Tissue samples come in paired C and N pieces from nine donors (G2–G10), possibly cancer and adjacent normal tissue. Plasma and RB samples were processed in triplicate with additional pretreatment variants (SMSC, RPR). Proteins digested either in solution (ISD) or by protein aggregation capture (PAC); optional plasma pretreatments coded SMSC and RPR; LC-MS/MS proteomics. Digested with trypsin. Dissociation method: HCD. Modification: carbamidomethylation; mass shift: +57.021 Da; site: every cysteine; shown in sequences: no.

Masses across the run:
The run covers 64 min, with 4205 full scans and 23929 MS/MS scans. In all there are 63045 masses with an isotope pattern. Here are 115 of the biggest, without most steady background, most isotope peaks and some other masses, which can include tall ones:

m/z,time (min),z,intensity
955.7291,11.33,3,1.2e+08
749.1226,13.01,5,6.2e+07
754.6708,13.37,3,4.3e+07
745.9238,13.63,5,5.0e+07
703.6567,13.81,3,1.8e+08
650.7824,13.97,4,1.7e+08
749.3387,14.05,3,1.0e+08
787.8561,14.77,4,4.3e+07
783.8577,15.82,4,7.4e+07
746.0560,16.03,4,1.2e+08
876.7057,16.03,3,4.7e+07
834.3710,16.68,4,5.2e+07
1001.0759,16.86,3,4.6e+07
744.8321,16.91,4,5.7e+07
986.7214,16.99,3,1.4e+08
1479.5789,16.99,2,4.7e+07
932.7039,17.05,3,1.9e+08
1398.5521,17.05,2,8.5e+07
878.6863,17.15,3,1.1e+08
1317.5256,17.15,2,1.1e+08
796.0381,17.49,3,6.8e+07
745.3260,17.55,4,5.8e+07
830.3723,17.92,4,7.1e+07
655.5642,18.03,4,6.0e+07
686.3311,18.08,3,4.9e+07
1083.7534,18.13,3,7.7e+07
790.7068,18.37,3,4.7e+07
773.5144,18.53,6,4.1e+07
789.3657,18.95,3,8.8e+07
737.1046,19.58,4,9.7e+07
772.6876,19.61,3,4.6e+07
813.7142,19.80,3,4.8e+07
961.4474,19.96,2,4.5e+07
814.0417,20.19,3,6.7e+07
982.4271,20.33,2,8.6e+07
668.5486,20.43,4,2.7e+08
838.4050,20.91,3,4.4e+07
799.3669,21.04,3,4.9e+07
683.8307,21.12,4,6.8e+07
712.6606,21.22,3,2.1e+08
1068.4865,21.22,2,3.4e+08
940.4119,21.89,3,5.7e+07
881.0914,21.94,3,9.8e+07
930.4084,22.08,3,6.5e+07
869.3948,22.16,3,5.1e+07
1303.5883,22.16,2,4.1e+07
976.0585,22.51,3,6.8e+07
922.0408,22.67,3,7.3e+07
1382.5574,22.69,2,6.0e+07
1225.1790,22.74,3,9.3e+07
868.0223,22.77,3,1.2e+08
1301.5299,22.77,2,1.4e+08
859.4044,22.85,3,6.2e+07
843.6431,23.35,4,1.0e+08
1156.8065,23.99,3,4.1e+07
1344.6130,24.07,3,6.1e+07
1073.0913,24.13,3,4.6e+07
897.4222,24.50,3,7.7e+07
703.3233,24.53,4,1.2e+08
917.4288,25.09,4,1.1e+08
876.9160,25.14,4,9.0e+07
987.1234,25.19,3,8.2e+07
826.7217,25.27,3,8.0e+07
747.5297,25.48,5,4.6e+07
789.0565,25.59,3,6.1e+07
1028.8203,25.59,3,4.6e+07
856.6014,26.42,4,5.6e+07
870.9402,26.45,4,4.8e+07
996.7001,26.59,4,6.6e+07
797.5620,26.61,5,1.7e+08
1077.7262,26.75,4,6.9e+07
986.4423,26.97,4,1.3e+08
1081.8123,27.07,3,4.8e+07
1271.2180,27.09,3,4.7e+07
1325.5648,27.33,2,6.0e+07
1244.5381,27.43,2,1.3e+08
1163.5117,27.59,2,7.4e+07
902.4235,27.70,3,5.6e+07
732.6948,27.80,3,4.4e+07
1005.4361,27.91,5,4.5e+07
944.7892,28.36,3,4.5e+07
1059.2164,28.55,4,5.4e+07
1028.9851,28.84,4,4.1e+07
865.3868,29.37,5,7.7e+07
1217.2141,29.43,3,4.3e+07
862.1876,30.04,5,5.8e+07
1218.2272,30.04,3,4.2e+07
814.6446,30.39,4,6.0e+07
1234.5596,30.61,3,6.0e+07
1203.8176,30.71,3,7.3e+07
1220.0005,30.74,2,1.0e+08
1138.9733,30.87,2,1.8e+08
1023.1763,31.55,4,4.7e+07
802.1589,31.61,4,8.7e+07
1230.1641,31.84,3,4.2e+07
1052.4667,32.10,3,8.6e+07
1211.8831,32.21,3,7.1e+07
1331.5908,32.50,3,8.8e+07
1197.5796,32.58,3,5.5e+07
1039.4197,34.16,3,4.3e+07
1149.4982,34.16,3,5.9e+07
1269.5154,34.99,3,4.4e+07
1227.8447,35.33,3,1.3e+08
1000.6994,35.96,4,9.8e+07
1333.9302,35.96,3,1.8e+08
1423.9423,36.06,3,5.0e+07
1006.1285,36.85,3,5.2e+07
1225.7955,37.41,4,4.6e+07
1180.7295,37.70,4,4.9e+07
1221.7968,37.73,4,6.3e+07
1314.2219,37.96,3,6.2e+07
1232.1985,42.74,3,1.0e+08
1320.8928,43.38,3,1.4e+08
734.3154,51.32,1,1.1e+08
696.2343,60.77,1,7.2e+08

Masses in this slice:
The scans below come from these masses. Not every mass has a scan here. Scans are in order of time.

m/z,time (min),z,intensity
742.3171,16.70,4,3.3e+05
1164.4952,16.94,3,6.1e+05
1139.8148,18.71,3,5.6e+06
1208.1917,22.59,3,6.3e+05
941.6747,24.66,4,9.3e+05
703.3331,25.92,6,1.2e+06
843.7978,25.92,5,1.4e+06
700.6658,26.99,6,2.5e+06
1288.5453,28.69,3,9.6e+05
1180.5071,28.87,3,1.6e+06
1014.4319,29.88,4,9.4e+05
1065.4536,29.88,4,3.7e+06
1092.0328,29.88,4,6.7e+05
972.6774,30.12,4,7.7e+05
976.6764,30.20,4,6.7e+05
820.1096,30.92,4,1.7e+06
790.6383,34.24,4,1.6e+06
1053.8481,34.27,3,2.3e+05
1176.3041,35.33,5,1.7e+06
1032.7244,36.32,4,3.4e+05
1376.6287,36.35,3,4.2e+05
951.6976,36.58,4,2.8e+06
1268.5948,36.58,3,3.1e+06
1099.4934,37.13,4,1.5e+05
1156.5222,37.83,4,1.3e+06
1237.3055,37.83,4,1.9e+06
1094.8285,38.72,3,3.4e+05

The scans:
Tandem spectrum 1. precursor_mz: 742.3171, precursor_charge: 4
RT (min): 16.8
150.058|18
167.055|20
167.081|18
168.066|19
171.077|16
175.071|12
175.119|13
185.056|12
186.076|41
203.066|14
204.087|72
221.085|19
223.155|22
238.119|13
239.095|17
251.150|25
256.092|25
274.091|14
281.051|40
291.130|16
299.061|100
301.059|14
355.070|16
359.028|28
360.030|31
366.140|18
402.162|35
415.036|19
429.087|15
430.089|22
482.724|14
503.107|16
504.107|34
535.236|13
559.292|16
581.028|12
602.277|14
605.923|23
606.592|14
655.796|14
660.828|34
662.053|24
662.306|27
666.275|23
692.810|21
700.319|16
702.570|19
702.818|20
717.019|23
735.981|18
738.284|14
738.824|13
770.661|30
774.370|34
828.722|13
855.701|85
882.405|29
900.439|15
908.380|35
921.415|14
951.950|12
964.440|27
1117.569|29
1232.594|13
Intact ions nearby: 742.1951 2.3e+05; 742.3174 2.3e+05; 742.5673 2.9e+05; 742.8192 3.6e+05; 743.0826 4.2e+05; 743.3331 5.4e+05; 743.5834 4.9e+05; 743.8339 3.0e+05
Annotation:
175.07	a2
175.12	y1
185.06	b2-H2O
203.07	b2
256.09	b3-H2O
402.16	b4
605.92	y16+++
770.66	y21+++
855.70	y24+++
908.38	y16++
921.42	y7
Best match: DSAQPSAPNGPEPGGSDQEHSPHHQCSR, tentative

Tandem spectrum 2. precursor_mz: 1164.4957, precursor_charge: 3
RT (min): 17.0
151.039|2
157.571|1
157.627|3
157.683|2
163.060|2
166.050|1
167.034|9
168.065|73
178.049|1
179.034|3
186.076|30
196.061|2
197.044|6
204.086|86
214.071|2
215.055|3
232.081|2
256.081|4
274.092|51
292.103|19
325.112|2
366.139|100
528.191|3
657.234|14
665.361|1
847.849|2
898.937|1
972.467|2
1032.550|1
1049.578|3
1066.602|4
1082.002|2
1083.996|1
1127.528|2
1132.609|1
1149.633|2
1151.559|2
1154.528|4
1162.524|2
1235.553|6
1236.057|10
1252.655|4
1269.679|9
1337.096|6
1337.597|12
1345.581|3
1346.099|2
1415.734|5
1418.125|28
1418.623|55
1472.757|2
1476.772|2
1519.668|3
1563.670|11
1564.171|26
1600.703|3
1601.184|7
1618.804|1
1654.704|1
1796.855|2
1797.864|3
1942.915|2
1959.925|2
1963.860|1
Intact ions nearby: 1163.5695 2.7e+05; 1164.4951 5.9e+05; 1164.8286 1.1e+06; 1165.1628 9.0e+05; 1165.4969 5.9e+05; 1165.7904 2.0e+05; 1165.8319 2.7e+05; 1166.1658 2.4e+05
Annotation: -
Best match: no peptide assigned

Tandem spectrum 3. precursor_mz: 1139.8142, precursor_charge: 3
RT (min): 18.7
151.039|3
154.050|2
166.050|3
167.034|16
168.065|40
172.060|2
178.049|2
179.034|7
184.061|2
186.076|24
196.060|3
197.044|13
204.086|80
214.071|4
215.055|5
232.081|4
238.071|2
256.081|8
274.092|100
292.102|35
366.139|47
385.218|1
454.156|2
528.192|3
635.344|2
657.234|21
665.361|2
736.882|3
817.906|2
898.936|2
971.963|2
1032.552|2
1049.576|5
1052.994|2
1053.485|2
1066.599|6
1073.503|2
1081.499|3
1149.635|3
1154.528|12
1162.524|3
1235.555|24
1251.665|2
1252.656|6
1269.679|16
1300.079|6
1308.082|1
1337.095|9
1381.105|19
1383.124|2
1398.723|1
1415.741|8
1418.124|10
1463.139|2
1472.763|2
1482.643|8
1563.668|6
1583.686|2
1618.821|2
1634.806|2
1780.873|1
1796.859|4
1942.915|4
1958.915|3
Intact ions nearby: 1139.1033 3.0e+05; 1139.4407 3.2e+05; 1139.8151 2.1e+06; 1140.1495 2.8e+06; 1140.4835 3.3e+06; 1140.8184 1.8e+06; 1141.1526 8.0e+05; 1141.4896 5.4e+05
Annotation: -
Best match: no confident match

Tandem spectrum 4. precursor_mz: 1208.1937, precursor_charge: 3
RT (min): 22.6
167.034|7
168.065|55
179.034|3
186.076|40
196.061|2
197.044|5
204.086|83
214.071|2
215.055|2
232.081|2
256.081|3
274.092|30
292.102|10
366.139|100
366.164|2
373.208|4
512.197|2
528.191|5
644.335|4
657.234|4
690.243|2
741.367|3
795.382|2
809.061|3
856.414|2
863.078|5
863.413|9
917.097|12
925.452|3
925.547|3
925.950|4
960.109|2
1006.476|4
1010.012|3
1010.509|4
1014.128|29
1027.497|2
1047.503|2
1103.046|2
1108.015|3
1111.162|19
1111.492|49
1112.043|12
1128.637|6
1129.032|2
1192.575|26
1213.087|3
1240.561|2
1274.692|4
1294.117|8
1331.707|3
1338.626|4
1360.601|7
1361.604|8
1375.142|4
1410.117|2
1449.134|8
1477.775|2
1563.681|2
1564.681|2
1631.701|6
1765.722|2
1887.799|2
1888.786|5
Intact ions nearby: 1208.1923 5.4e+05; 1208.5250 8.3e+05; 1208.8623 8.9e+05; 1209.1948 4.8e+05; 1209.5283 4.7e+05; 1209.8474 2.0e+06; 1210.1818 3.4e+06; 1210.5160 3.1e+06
Annotation: -
Best match: unassigned

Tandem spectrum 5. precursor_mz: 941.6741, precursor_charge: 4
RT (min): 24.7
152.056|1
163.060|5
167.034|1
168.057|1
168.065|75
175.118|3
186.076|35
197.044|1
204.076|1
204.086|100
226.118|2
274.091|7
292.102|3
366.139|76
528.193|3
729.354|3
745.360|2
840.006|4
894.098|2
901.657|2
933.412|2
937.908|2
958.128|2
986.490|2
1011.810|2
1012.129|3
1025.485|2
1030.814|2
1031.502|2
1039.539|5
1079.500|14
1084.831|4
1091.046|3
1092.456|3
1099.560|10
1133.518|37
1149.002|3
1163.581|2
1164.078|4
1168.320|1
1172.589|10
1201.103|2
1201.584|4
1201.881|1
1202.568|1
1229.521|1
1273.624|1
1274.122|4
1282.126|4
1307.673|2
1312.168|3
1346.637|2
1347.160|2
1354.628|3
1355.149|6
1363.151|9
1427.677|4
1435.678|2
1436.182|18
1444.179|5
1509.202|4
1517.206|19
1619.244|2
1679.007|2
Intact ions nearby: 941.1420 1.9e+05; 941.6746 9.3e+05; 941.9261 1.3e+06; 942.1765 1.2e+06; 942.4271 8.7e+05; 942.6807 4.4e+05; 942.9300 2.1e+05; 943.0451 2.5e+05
Annotation: -
Best match: none found

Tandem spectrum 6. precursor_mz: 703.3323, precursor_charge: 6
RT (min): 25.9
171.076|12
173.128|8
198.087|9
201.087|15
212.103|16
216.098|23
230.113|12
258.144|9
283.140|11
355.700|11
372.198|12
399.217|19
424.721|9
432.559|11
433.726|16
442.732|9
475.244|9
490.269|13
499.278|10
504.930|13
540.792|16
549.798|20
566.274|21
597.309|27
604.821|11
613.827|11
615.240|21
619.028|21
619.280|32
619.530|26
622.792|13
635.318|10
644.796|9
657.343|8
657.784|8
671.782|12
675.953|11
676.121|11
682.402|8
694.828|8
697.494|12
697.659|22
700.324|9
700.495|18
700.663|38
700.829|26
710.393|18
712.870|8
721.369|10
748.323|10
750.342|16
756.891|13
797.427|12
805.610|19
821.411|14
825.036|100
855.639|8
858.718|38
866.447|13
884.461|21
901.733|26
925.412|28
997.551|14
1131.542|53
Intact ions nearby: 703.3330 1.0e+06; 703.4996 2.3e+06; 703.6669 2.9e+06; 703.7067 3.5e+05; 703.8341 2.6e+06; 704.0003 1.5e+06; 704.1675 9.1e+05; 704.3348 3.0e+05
Annotation:
198.09	b2-H2O
201.09	AE internal
212.10	PN internal
216.10	b2
230.11	TQ internal
258.14	y2-NH3
283.14	PNA internal
355.70	b6++
372.20	b3
399.22	b7++
433.73	b8-H2O++
442.73	b8++
490.27	b9-H2O++
499.28	b9++
540.79	b10-H2O++
549.80	b10++
566.27	y10++
597.31	b5
604.82	b11-H2O++
613.83	b11++
635.32	y5
657.34	b12++
682.40	a6
700.32	p-H2O^6
700.50	p-NH3^6
700.66	p-NH3^6 13C
700.83	p-NH3^6 13C2
710.39	b6
721.37	b13++
750.34	y6
756.89	b14++
797.43	b7
821.41	b15++
825.04	y22+++
858.72	y23+++
866.45	b8-H2O
884.46	b8
901.73	y24+++
925.41	y25+++
1131.54	y10
Best match: NTRPQISSLTQSQAETPSGDM[+15.9949]HQHEGHIPNAVDSCLQK, fairly confident

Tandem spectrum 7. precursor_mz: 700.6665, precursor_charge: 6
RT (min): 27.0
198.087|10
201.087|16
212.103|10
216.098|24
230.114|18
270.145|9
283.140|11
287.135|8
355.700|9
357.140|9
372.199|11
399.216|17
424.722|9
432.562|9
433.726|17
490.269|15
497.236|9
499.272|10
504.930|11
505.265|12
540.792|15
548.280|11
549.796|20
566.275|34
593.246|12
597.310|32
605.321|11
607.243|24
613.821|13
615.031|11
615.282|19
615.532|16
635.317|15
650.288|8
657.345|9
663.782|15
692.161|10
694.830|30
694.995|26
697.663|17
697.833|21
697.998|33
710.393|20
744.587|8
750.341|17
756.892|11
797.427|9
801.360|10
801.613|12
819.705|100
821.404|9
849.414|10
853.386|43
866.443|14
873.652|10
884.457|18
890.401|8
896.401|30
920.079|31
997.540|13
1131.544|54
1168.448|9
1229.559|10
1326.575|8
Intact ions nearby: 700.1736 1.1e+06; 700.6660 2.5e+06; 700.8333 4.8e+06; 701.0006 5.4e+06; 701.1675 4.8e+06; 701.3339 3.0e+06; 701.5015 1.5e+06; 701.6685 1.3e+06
Compared with scan 6, the neutral mass is about 15.99 Da lighter. The peaks in common include that scan's b11++, b12++, b14++, b15++, y5, y6, y10 and y10++. Moved by the same mass, divided by the ion's charge: scan 6's y22+++ to 819.71, y23+++ to 853.39, y24+++ to 896.40, y25+++ to 920.08.
Annotation:
198.09	b2-H2O
201.09	AE internal
212.10	PN internal
216.10	b2
230.11	TQ internal
283.14	PNA internal
287.14	SQA internal
355.70	b6++
357.14	PSGD internal
372.20	b3
399.22	b7++
433.73	b8-H2O++
490.27	b9-H2O++
497.24	PNAVD internal
499.27	b9++
540.79	b10-H2O++
548.28	y4
549.80	b10++
566.28	y10++
597.31	b5
613.82	b11++
635.32	y5
657.35	b12++
697.66	p-H2O^6
697.83	p-NH3^6
698.00	p-NH3^6 13C
710.39	b6
750.34	y6
756.89	b14++
797.43	b7
819.71	y22+++
821.40	b15++
849.41	y7
853.39	y23+++
866.44	b8-H2O
884.46	b8
896.40	y24+++
920.08	y25+++
997.54	b9
1131.54	y10
Best match: NTRPQISSLTQSQAETPSGDMHQHEGHIPNAVDSCLQK, confident

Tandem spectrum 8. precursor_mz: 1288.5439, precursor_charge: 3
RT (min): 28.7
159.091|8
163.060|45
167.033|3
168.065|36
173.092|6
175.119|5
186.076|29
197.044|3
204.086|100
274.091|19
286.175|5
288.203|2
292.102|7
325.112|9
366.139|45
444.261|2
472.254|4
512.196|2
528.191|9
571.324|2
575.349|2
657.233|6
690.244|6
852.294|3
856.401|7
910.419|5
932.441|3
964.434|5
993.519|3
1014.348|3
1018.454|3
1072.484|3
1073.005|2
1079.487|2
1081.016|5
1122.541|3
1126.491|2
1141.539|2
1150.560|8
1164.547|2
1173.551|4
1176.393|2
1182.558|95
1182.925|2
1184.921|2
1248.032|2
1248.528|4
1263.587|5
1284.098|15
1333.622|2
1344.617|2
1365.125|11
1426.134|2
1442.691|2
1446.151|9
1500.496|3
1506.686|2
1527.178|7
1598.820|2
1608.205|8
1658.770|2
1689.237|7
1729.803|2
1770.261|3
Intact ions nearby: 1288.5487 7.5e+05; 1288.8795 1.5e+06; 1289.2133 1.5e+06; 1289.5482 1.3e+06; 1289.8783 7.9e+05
Annotation:
159.09	Imm-W
168.07	HexNAc-2H2O
173.09	b2
175.12	y1
186.08	HexNAc-H2O
204.09	HexNAc
286.18	b3
288.20	y2
366.14	HexHexNAc
444.26	a4
472.25	b4
528.19	Hex2HexNAc
571.32	b5
575.35	y5
856.40	Y2+++
910.42	Y3+++
964.43	Y4+++
1018.45	Y5+++
1081.02	Y0++
1182.56	Y1++
1284.10	Y2++
1365.13	Y3++
1446.15	Y4++
1527.18	Y5++
Best match: TALWVATDHNM[+15.9949]DNTSTVLR plus an N-glycan near 1703 Da; its composition is open, fairly confident

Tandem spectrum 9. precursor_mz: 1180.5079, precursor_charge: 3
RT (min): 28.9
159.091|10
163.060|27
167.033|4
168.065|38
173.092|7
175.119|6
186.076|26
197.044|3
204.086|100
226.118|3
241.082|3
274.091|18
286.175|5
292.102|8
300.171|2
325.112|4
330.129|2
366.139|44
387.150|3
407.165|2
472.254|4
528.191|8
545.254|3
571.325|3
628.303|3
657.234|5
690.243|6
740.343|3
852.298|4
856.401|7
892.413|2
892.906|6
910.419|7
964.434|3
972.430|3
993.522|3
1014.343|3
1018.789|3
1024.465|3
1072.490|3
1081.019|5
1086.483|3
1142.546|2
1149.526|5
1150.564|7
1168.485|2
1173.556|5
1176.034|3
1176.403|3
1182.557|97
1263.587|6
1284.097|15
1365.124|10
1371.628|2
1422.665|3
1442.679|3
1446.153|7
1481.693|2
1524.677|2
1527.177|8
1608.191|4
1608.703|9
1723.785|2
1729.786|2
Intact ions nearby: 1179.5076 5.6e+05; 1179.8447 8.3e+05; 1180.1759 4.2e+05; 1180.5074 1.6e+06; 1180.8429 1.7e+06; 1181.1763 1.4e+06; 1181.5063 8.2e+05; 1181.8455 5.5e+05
Annotation:
159.09	Imm-W
168.07	HexNAc-2H2O
173.09	b2
175.12	y1
186.08	HexNAc-H2O
204.09	HexNAc
286.18	b3
300.17	LW internal
366.14	HexHexNAc
472.25	b4
528.19	Hex2HexNAc
571.33	b5
856.40	Y2+++
910.42	Y3+++
964.43	Y4+++
1081.02	Y0++
1149.53	y10-NH3
1182.56	Y1++
1284.10	Y2++
1365.12	Y3++
1446.15	Y4++
1527.18	Y5++
Best match: TALWVATDHNM[+15.9949]DNTSTVLR carrying about 1378 Da of N-glycan of unsettled composition, fairly confident

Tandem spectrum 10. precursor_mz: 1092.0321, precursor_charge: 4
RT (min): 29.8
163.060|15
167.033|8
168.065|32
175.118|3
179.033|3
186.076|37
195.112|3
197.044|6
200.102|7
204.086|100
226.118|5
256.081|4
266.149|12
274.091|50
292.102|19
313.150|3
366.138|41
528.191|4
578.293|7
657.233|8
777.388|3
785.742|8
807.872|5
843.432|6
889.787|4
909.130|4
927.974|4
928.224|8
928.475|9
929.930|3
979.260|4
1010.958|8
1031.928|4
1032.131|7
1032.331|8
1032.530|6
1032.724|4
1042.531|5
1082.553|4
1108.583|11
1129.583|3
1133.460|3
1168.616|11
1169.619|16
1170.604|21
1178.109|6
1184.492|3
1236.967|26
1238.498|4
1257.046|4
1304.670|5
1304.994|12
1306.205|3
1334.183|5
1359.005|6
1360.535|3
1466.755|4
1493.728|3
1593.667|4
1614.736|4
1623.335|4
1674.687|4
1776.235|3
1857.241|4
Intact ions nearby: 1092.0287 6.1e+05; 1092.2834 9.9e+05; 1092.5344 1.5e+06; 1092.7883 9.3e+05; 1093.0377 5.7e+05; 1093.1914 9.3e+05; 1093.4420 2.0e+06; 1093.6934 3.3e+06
Annotation: -
Best match: no confident match

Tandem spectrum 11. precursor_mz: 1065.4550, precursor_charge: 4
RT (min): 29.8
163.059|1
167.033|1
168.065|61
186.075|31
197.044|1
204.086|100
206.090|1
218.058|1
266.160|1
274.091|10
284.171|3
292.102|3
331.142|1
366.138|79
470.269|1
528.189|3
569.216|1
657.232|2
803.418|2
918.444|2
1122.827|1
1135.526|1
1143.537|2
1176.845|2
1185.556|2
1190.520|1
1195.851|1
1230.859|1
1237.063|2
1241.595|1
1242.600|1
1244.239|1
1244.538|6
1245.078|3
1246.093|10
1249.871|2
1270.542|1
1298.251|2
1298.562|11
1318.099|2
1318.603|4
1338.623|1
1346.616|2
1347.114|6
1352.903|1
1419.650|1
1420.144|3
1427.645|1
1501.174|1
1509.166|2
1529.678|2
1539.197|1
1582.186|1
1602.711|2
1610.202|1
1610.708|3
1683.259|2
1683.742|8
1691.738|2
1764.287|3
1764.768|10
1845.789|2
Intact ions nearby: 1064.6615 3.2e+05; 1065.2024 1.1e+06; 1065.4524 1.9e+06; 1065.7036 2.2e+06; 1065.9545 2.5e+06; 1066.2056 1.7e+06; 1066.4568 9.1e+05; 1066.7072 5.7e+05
Annotation:
168.07	HexNAc-2H2O
186.08	HexNAc-H2O
204.09	HexNAc
218.06	b2
266.16	y2-H2O
284.17	y2
331.14	b3
366.14	HexHexNAc
470.27	y4
528.19	Hex2HexNAc
803.42	y6
918.44	y7
1143.54	Y0++
1241.60	y10
1242.60	y10 13C
1245.08	Y1++
1318.10	Y1+Fuc++
1318.60	Y1+Fuc++ 13C
1346.62	Y2++
1347.11	Y2++ 13C
1419.65	Y2+Fuc++
1420.14	Y2+Fuc++ 13C
1427.65	Y3++
Best match: CGLSQSQGNLSHVDWFSVHK plus an N-glycan near 1972 Da; its composition is open, taking the precursor as the M+1 isotope peak, fairly confident

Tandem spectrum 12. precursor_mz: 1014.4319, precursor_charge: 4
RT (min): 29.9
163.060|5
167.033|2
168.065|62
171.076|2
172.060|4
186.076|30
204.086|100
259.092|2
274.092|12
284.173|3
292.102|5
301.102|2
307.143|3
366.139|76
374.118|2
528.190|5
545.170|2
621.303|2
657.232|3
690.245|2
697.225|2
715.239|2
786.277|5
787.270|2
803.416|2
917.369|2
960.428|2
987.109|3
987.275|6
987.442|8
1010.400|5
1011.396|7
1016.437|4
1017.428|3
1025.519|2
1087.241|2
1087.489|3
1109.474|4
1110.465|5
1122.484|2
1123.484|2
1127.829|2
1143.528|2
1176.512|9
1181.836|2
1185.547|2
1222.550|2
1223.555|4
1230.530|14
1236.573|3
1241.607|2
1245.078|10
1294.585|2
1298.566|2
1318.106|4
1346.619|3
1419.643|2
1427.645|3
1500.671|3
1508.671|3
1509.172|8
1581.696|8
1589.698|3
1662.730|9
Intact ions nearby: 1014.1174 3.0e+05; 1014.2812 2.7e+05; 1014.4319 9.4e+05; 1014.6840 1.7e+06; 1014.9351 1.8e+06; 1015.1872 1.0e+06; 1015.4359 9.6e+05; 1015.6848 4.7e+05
Annotation: -
Best match: not identified

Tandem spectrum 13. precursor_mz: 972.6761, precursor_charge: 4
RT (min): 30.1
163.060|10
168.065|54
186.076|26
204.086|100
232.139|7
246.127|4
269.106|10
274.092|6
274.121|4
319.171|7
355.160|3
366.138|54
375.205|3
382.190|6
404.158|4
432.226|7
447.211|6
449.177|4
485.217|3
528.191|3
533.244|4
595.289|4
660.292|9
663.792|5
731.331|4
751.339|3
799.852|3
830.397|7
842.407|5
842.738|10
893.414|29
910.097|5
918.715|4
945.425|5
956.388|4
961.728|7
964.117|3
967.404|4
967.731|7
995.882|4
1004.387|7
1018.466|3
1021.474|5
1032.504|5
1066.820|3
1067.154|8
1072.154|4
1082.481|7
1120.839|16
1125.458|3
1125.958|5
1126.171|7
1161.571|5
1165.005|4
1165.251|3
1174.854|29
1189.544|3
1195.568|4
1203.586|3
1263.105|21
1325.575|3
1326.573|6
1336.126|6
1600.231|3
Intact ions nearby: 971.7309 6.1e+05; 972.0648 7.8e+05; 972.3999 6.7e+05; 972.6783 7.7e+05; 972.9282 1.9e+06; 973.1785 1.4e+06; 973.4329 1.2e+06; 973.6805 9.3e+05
Annotation:
168.07	HexNAc-2H2O
186.08	HexNAc-H2O
204.09	HexNAc
232.14	y2
269.11	b2
319.17	y3
366.14	HexHexNAc
382.19	b3
528.19	Hex2HexNAc
660.29	y6
731.33	y7
830.40	y8
842.41	Y1+++
842.74	Y1+++ 13C
910.10	Y2+++
945.43	y9
964.12	Y3+++
1072.15	Y5+++
1082.48	y10
1161.57	Y0++
1195.57	y11
1263.11	Y1++
1336.13	Y1+Fuc++
Best match: MHIFQNGSLVIHDVAPEDSGR, glycosylated (about 1566 Da of glycan, composition uncertain), fairly confident

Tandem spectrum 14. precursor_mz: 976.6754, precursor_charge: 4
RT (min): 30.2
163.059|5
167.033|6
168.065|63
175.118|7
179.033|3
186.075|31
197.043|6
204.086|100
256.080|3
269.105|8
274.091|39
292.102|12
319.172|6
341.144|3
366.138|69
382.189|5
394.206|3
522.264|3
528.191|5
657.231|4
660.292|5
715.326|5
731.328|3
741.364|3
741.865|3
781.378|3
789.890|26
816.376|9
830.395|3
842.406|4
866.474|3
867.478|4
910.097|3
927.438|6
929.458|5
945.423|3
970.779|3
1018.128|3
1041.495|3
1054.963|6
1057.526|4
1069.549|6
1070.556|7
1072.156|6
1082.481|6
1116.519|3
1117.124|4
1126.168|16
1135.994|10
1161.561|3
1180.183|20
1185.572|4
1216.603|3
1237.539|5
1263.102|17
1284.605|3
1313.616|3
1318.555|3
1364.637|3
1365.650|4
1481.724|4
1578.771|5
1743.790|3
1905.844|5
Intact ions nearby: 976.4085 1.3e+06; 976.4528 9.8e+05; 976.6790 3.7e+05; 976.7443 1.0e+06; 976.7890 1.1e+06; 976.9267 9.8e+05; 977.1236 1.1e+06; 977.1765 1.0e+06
Annotation:
168.07	HexNAc-2H2O
175.12	y1
186.08	HexNAc-H2O
204.09	HexNAc
269.11	b2
319.17	y3
366.14	HexHexNAc
382.19	b3
528.19	Hex2HexNAc
660.29	y6
731.33	y7
830.40	y8
842.41	Y1+++
910.10	Y2+++
945.42	y9
1018.13	Y4+++
1072.16	Y5+++
1082.48	y10
1161.56	Y0++
1263.10	Y1++
1364.64	Y2++
Best match: MHIFQNGSLVIHDVAPEDSGR plus an N-glycan near 1582 Da; its composition is open, fairly confident

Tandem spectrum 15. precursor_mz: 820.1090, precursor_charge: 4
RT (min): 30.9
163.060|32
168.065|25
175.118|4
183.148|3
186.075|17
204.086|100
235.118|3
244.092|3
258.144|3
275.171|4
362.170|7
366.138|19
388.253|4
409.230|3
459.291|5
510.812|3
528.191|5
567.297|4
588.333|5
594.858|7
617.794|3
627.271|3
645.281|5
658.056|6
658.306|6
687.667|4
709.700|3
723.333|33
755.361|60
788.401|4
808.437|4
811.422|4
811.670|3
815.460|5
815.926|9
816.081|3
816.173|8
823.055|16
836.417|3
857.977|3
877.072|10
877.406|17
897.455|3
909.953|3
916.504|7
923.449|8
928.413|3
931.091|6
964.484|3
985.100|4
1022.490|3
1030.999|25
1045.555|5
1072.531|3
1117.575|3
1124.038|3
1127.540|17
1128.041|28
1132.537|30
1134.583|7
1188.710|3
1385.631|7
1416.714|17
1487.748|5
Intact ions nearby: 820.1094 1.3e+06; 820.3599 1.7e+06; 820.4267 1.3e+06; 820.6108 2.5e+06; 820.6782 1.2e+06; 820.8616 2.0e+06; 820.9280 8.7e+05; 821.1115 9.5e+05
Annotation:
168.07	HexNAc-2H2O
175.12	y1
186.08	HexNAc-H2O
204.09	HexNAc
235.12	PH internal
244.09	b2
362.17	y6++
366.14	HexHexNAc
409.23	y3
528.19	Hex2HexNAc
567.30	y10++
627.27	b6-H2O
645.28	b6
658.06	Y3++++
658.31	Y3++++ 13C
687.67	Y0+++
723.33	y6
755.36	Y1+++
823.06	Y2+++
836.42	y7
877.07	Y3+++
877.41	Y3+++ 13C
923.45	y8
928.41	b8
931.09	Y4+++
985.10	Y5+++
1031.00	Y0++
1132.54	Y1++
1416.71	y12
1487.75	y13
Best match: N[+1216.4229]ESDKAPWPLSLPGCPHR, fairly confident

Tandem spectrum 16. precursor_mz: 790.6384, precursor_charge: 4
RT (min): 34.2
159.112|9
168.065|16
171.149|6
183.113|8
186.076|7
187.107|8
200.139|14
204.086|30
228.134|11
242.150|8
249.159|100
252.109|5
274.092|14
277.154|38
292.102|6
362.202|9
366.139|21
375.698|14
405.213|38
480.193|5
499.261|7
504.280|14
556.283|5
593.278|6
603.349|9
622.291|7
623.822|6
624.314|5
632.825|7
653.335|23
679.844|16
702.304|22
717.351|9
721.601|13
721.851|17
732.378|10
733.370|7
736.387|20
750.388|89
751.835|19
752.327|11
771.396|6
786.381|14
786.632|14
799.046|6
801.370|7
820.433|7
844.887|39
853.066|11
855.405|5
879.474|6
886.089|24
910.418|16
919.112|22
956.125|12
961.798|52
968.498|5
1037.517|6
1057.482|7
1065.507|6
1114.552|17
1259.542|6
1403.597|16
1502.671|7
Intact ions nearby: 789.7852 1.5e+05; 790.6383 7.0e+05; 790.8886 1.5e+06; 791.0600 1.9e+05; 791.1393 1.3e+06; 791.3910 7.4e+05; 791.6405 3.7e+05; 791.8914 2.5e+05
Annotation:
159.11	SV-CO internal
187.11	SV internal
200.14	QV-CO internal
228.13	QV internal
242.15	IQ internal
249.16	a2
252.11	HN internal
277.15	b2
362.20	y3
375.70	y7++
405.21	b3
480.19	HNNN internal
499.26	y4
504.28	b4
556.28	y5
603.35	b5
653.34	y6
679.84	b11++
702.30	y13++
721.60	y26++++
721.85	y26++++ 13C
732.38	y7-H2O
736.39	b12++
750.39	y7
751.84	y14++
771.40	b13-NH3++
786.38	p-NH3++++
786.63	p-NH3++++ 13C
801.37	y15++
820.43	b14-H2O++
844.89	y16++
853.07	y23+++
886.09	y24+++
910.42	y8
919.11	y25+++
961.80	y26+++
1057.48	y9
1259.54	y11
1403.60	y13
1502.67	y14
Best match: YIQVVYLHNNNISVVGSSDFCPPGHNTK, confident

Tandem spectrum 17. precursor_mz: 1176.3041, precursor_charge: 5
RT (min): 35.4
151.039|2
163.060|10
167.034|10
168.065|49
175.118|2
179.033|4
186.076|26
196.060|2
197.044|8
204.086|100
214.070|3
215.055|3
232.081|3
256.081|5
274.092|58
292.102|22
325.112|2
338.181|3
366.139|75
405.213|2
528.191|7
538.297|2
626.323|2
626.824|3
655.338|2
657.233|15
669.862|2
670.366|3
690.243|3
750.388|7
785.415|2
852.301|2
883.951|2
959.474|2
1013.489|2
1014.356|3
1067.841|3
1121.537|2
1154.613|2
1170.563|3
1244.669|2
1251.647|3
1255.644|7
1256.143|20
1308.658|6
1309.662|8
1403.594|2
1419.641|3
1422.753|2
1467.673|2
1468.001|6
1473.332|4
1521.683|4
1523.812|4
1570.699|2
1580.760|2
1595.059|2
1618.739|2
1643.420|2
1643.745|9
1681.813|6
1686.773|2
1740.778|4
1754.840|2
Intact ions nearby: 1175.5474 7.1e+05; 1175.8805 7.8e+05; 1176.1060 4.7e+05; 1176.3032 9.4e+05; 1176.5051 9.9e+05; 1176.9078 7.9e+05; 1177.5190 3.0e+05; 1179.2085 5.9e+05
Annotation: -
Best match: no reliable match

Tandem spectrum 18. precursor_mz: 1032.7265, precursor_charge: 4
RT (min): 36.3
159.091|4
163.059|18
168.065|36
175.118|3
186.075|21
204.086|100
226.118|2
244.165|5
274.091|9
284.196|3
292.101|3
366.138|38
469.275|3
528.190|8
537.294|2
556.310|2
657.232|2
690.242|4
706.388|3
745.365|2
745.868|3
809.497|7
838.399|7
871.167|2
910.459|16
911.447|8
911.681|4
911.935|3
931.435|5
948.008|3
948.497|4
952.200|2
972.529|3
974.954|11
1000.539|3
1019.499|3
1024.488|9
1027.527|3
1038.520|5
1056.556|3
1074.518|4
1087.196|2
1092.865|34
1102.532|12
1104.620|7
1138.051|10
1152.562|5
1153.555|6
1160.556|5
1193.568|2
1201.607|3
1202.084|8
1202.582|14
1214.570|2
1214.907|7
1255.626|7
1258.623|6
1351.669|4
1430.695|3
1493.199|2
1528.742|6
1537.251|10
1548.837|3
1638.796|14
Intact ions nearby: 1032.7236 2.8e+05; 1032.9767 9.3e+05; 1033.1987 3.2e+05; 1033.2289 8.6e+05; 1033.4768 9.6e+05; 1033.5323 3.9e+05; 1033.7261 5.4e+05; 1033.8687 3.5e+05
Annotation:
159.09	Imm-W
168.07	HexNAc-2H2O
175.12	y1
186.08	HexNAc-H2O
204.09	HexNAc
226.12	QP internal
366.14	HexHexNAc
528.19	Hex2HexNAc
537.29	y9++
706.39	y6
745.37	y13++
745.87	y13++ 13C
838.40	y15++
931.44	y16++
974.95	y17++
1024.49	y18++
1056.56	y9-NH3
1092.87	Y1+++
1102.53	y20++
1138.05	y21++
1160.56	Y2+++
1193.57	y22-NH3++
1202.08	y22++
1202.58	y22++ 13C
1214.57	Y3+++
1214.91	Y3+++ 13C
1258.62	y23++
1351.67	y24++
1430.70	y26++
1537.25	Y0++
1638.80	Y1++
Best match: VNGTWLQAGVVSWGEGCAQPNRPGIYTR with an N-glycan of about 1054 Da, composition not settled, fairly confident

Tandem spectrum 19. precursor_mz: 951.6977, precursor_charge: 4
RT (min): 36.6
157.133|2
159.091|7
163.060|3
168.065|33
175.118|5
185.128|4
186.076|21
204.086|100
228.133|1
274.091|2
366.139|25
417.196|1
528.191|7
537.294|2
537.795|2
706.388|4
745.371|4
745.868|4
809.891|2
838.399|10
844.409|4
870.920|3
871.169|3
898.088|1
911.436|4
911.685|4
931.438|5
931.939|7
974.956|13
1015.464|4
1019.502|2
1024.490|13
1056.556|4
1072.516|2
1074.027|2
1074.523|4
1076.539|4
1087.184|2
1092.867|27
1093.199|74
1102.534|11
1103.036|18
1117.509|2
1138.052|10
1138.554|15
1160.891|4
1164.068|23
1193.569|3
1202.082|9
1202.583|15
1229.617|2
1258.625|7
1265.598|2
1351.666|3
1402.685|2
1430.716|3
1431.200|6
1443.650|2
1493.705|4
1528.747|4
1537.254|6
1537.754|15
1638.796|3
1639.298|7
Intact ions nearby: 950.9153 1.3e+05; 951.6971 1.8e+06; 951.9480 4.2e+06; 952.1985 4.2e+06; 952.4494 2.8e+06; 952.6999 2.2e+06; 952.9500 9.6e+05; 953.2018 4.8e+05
Annotation:
159.09	Imm-W
168.07	HexNAc-2H2O
175.12	y1
186.08	HexNAc-H2O
204.09	HexNAc
228.13	AGV internal
366.14	HexHexNAc
528.19	Hex2HexNAc
537.29	y9++
537.80	y9++ 13C
706.39	y6
745.37	y13++
745.87	y13++ 13C
809.89	y14++
838.40	y15++
931.44	y16++
931.94	y16++ 13C
974.96	y17++
1024.49	y18++
1056.56	y9-NH3
1074.03	y19++
1074.52	y19++ 13C
1092.87	Y1+++
1093.20	Y1+++ 13C
1102.53	y20++
1103.04	y20++ 13C
1138.05	y21++
1138.55	y21++ 13C
1193.57	y22-NH3++
1202.08	y22++
1202.58	y22++ 13C
1258.63	y23++
1351.67	y24++
1537.25	Y0++
1537.75	Y0++ 13C
1638.80	Y1++
1639.30	Y1++ 13C
Best match: VN[+730.2644]GTWLQAGVVSWGEGCAQPNRPGIYTR, fairly confident

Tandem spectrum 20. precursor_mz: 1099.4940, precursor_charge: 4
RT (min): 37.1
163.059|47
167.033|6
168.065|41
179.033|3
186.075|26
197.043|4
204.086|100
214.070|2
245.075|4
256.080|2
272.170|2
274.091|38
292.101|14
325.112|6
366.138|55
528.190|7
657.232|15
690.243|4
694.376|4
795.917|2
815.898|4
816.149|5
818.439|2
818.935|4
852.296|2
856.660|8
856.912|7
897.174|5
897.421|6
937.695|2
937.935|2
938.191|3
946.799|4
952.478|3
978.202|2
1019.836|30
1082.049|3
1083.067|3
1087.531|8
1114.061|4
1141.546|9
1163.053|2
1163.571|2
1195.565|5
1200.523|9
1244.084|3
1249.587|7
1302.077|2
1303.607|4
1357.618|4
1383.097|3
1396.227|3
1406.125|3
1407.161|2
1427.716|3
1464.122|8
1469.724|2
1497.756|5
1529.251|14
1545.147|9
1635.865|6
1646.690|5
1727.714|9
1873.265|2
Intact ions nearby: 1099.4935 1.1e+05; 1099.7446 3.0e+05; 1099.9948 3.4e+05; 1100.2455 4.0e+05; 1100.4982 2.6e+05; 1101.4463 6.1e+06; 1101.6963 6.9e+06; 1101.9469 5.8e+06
Annotation: -
Best match: no peptide assigned

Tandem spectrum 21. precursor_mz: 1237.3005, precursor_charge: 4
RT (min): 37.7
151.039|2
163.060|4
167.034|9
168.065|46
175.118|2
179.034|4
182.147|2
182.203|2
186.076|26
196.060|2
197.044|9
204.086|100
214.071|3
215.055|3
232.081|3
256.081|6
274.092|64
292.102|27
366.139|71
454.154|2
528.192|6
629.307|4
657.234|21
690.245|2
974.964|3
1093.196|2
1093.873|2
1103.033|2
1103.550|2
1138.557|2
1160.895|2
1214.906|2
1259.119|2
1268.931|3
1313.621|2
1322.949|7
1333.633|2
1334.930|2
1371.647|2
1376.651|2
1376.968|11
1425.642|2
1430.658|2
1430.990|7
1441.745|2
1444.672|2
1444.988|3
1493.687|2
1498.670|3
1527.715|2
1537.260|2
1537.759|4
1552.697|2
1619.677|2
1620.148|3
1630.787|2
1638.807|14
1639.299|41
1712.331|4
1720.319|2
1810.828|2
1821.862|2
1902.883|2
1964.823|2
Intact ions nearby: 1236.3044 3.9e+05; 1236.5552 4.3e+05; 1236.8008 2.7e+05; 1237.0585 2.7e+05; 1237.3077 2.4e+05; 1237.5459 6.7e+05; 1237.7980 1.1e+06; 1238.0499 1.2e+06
Annotation: -
Best match: unassigned

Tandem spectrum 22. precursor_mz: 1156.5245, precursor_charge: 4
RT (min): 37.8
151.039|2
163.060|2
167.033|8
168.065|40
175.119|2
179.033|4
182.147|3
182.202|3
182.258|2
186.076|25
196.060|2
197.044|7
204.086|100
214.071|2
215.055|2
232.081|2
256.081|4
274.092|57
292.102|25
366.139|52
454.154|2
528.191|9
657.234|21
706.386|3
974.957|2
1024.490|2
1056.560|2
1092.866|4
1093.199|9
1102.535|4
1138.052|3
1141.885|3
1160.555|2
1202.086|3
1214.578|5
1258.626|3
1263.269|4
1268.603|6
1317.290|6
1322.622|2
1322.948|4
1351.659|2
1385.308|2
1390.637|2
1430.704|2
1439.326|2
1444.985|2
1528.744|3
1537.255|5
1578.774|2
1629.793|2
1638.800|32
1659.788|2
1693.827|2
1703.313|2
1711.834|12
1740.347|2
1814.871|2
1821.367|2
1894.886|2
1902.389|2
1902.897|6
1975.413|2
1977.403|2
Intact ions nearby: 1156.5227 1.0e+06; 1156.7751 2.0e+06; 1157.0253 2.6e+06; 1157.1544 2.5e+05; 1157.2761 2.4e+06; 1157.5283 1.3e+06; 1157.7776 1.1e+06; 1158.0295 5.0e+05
Annotation:
168.07	HexNAc-2H2O
175.12	y1
186.08	HexNAc-H2O
204.09	HexNAc
366.14	HexHexNAc
528.19	Hex2HexNAc
706.39	y6
974.96	y17++
1024.49	y18++
1056.56	y9-NH3
1092.87	Y1+++
1093.20	Y1+++ 13C
1102.54	y20++
1138.05	y21++
1160.56	Y2+++
1202.09	y22++
1214.58	Y3+++
1258.63	y23++
1268.60	Y4+++
1351.66	y24++
1430.70	y26++
1537.26	Y0++
1638.80	Y1++
1711.83	Y1+Fuc++
1740.35	Y2++
1821.37	Y3++
1902.39	Y4++
1902.90	Y4++ 13C
Best match: VNGTWLQAGVVSWGEGCAQPNRPGIYTR, glycosylated (about 1550 Da of glycan, composition uncertain), fairly confident

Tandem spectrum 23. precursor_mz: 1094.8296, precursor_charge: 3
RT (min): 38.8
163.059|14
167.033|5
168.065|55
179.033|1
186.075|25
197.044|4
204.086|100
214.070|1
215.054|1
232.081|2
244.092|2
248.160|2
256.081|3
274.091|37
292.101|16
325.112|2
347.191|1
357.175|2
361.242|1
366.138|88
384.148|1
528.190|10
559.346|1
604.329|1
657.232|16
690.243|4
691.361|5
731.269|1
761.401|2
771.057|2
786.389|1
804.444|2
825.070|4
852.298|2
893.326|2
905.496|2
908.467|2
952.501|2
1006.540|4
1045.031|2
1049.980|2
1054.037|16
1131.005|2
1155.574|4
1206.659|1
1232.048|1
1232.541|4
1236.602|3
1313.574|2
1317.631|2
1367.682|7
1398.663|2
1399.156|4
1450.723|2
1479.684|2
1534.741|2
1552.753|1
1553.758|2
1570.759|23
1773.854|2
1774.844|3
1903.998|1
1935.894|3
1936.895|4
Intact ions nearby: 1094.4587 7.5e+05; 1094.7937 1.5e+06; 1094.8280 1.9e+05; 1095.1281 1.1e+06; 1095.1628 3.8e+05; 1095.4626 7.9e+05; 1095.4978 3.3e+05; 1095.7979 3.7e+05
Annotation:
168.07	HexNAc-2H2O
186.08	HexNAc-H2O
204.09	HexNAc
244.09	b2
248.16	y2
357.18	b3
361.24	y3
366.14	HexHexNAc
528.19	Hex2HexNAc
604.33	y5
691.36	y6
804.44	y7
905.50	y8
952.50	Y0++
1006.54	y9
1054.04	Y1++
1155.57	Y2++
1206.66	y11
1236.60	Y3++
1317.63	Y4++
1398.66	Y5++
1399.16	Y5++ 13C
1904.00	Y0
Best match: QDILNNSLTTLSQDITK carrying about 1378 Da of N-glycan of unsettled composition, fairly confident

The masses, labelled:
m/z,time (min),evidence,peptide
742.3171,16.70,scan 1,DSAQPSAPNGPEPGGSDQEHSPHHQCSR (uncertain)
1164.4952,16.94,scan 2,unassigned
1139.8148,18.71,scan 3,unassigned
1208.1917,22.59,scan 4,unassigned
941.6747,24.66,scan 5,unassigned
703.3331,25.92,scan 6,NTRPQISSLTQSQAETPSGDM[+15.9949]HQHEGHIPNAVDSCLQK
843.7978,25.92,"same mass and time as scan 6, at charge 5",NTRPQISSLTQSQAETPSGDM[+15.9949]HQHEGHIPNAVDSCLQK
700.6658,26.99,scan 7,NTRPQISSLTQSQAETPSGDMHQHEGHIPNAVDSCLQK
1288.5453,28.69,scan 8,"TALWVATDHNM[+15.9949]DNTSTVLR with an N-glycan of about 1703 Da, composition not settled"
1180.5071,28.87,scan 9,TALWVATDHNM[+15.9949]DNTSTVLR plus an N-glycan near 1378 Da; its composition is open
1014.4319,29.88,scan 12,unassigned
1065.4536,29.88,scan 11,"CGLSQSQGNLSHVDWFSVHK, glycosylated (about 1972 Da of glycan, composition uncertain), taking the precursor as the M+1 isotope peak"
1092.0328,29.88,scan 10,unassigned
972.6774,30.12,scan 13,"MHIFQNGSLVIHDVAPEDSGR with an N-glycan of about 1566 Da, composition not settled"
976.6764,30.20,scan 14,MHIFQNGSLVIHDVAPEDSGR carrying about 1582 Da of N-glycan of unsettled composition
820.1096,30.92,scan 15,N[+1216.4229]ESDKAPWPLSLPGCPHR
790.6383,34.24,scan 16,YIQVVYLHNNNISVVGSSDFCPPGHNTK
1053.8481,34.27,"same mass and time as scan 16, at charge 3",YIQVVYLHNNNISVVGSSDFCPPGHNTK
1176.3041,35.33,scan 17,unassigned
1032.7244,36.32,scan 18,"VNGTWLQAGVVSWGEGCAQPNRPGIYTR with an N-glycan of about 1054 Da, composition not settled"
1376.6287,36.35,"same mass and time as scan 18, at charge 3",VNGTWLQAGVVSWGEGCAQPNRPGIYTR plus an N-glycan near 1054 Da; its composition is open
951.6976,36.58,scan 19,VN[+730.2644]GTWLQAGVVSWGEGCAQPNRPGIYTR
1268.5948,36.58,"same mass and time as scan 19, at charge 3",VN[+730.2644]GTWLQAGVVSWGEGCAQPNRPGIYTR
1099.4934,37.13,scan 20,unassigned
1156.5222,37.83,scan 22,VNGTWLQAGVVSWGEGCAQPNRPGIYTR plus an N-glycan near 1550 Da; its composition is open
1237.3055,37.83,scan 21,unassigned
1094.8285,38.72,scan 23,QDILNNSLTTLSQDITK carrying about 1378 Da of N-glycan of unsettled composition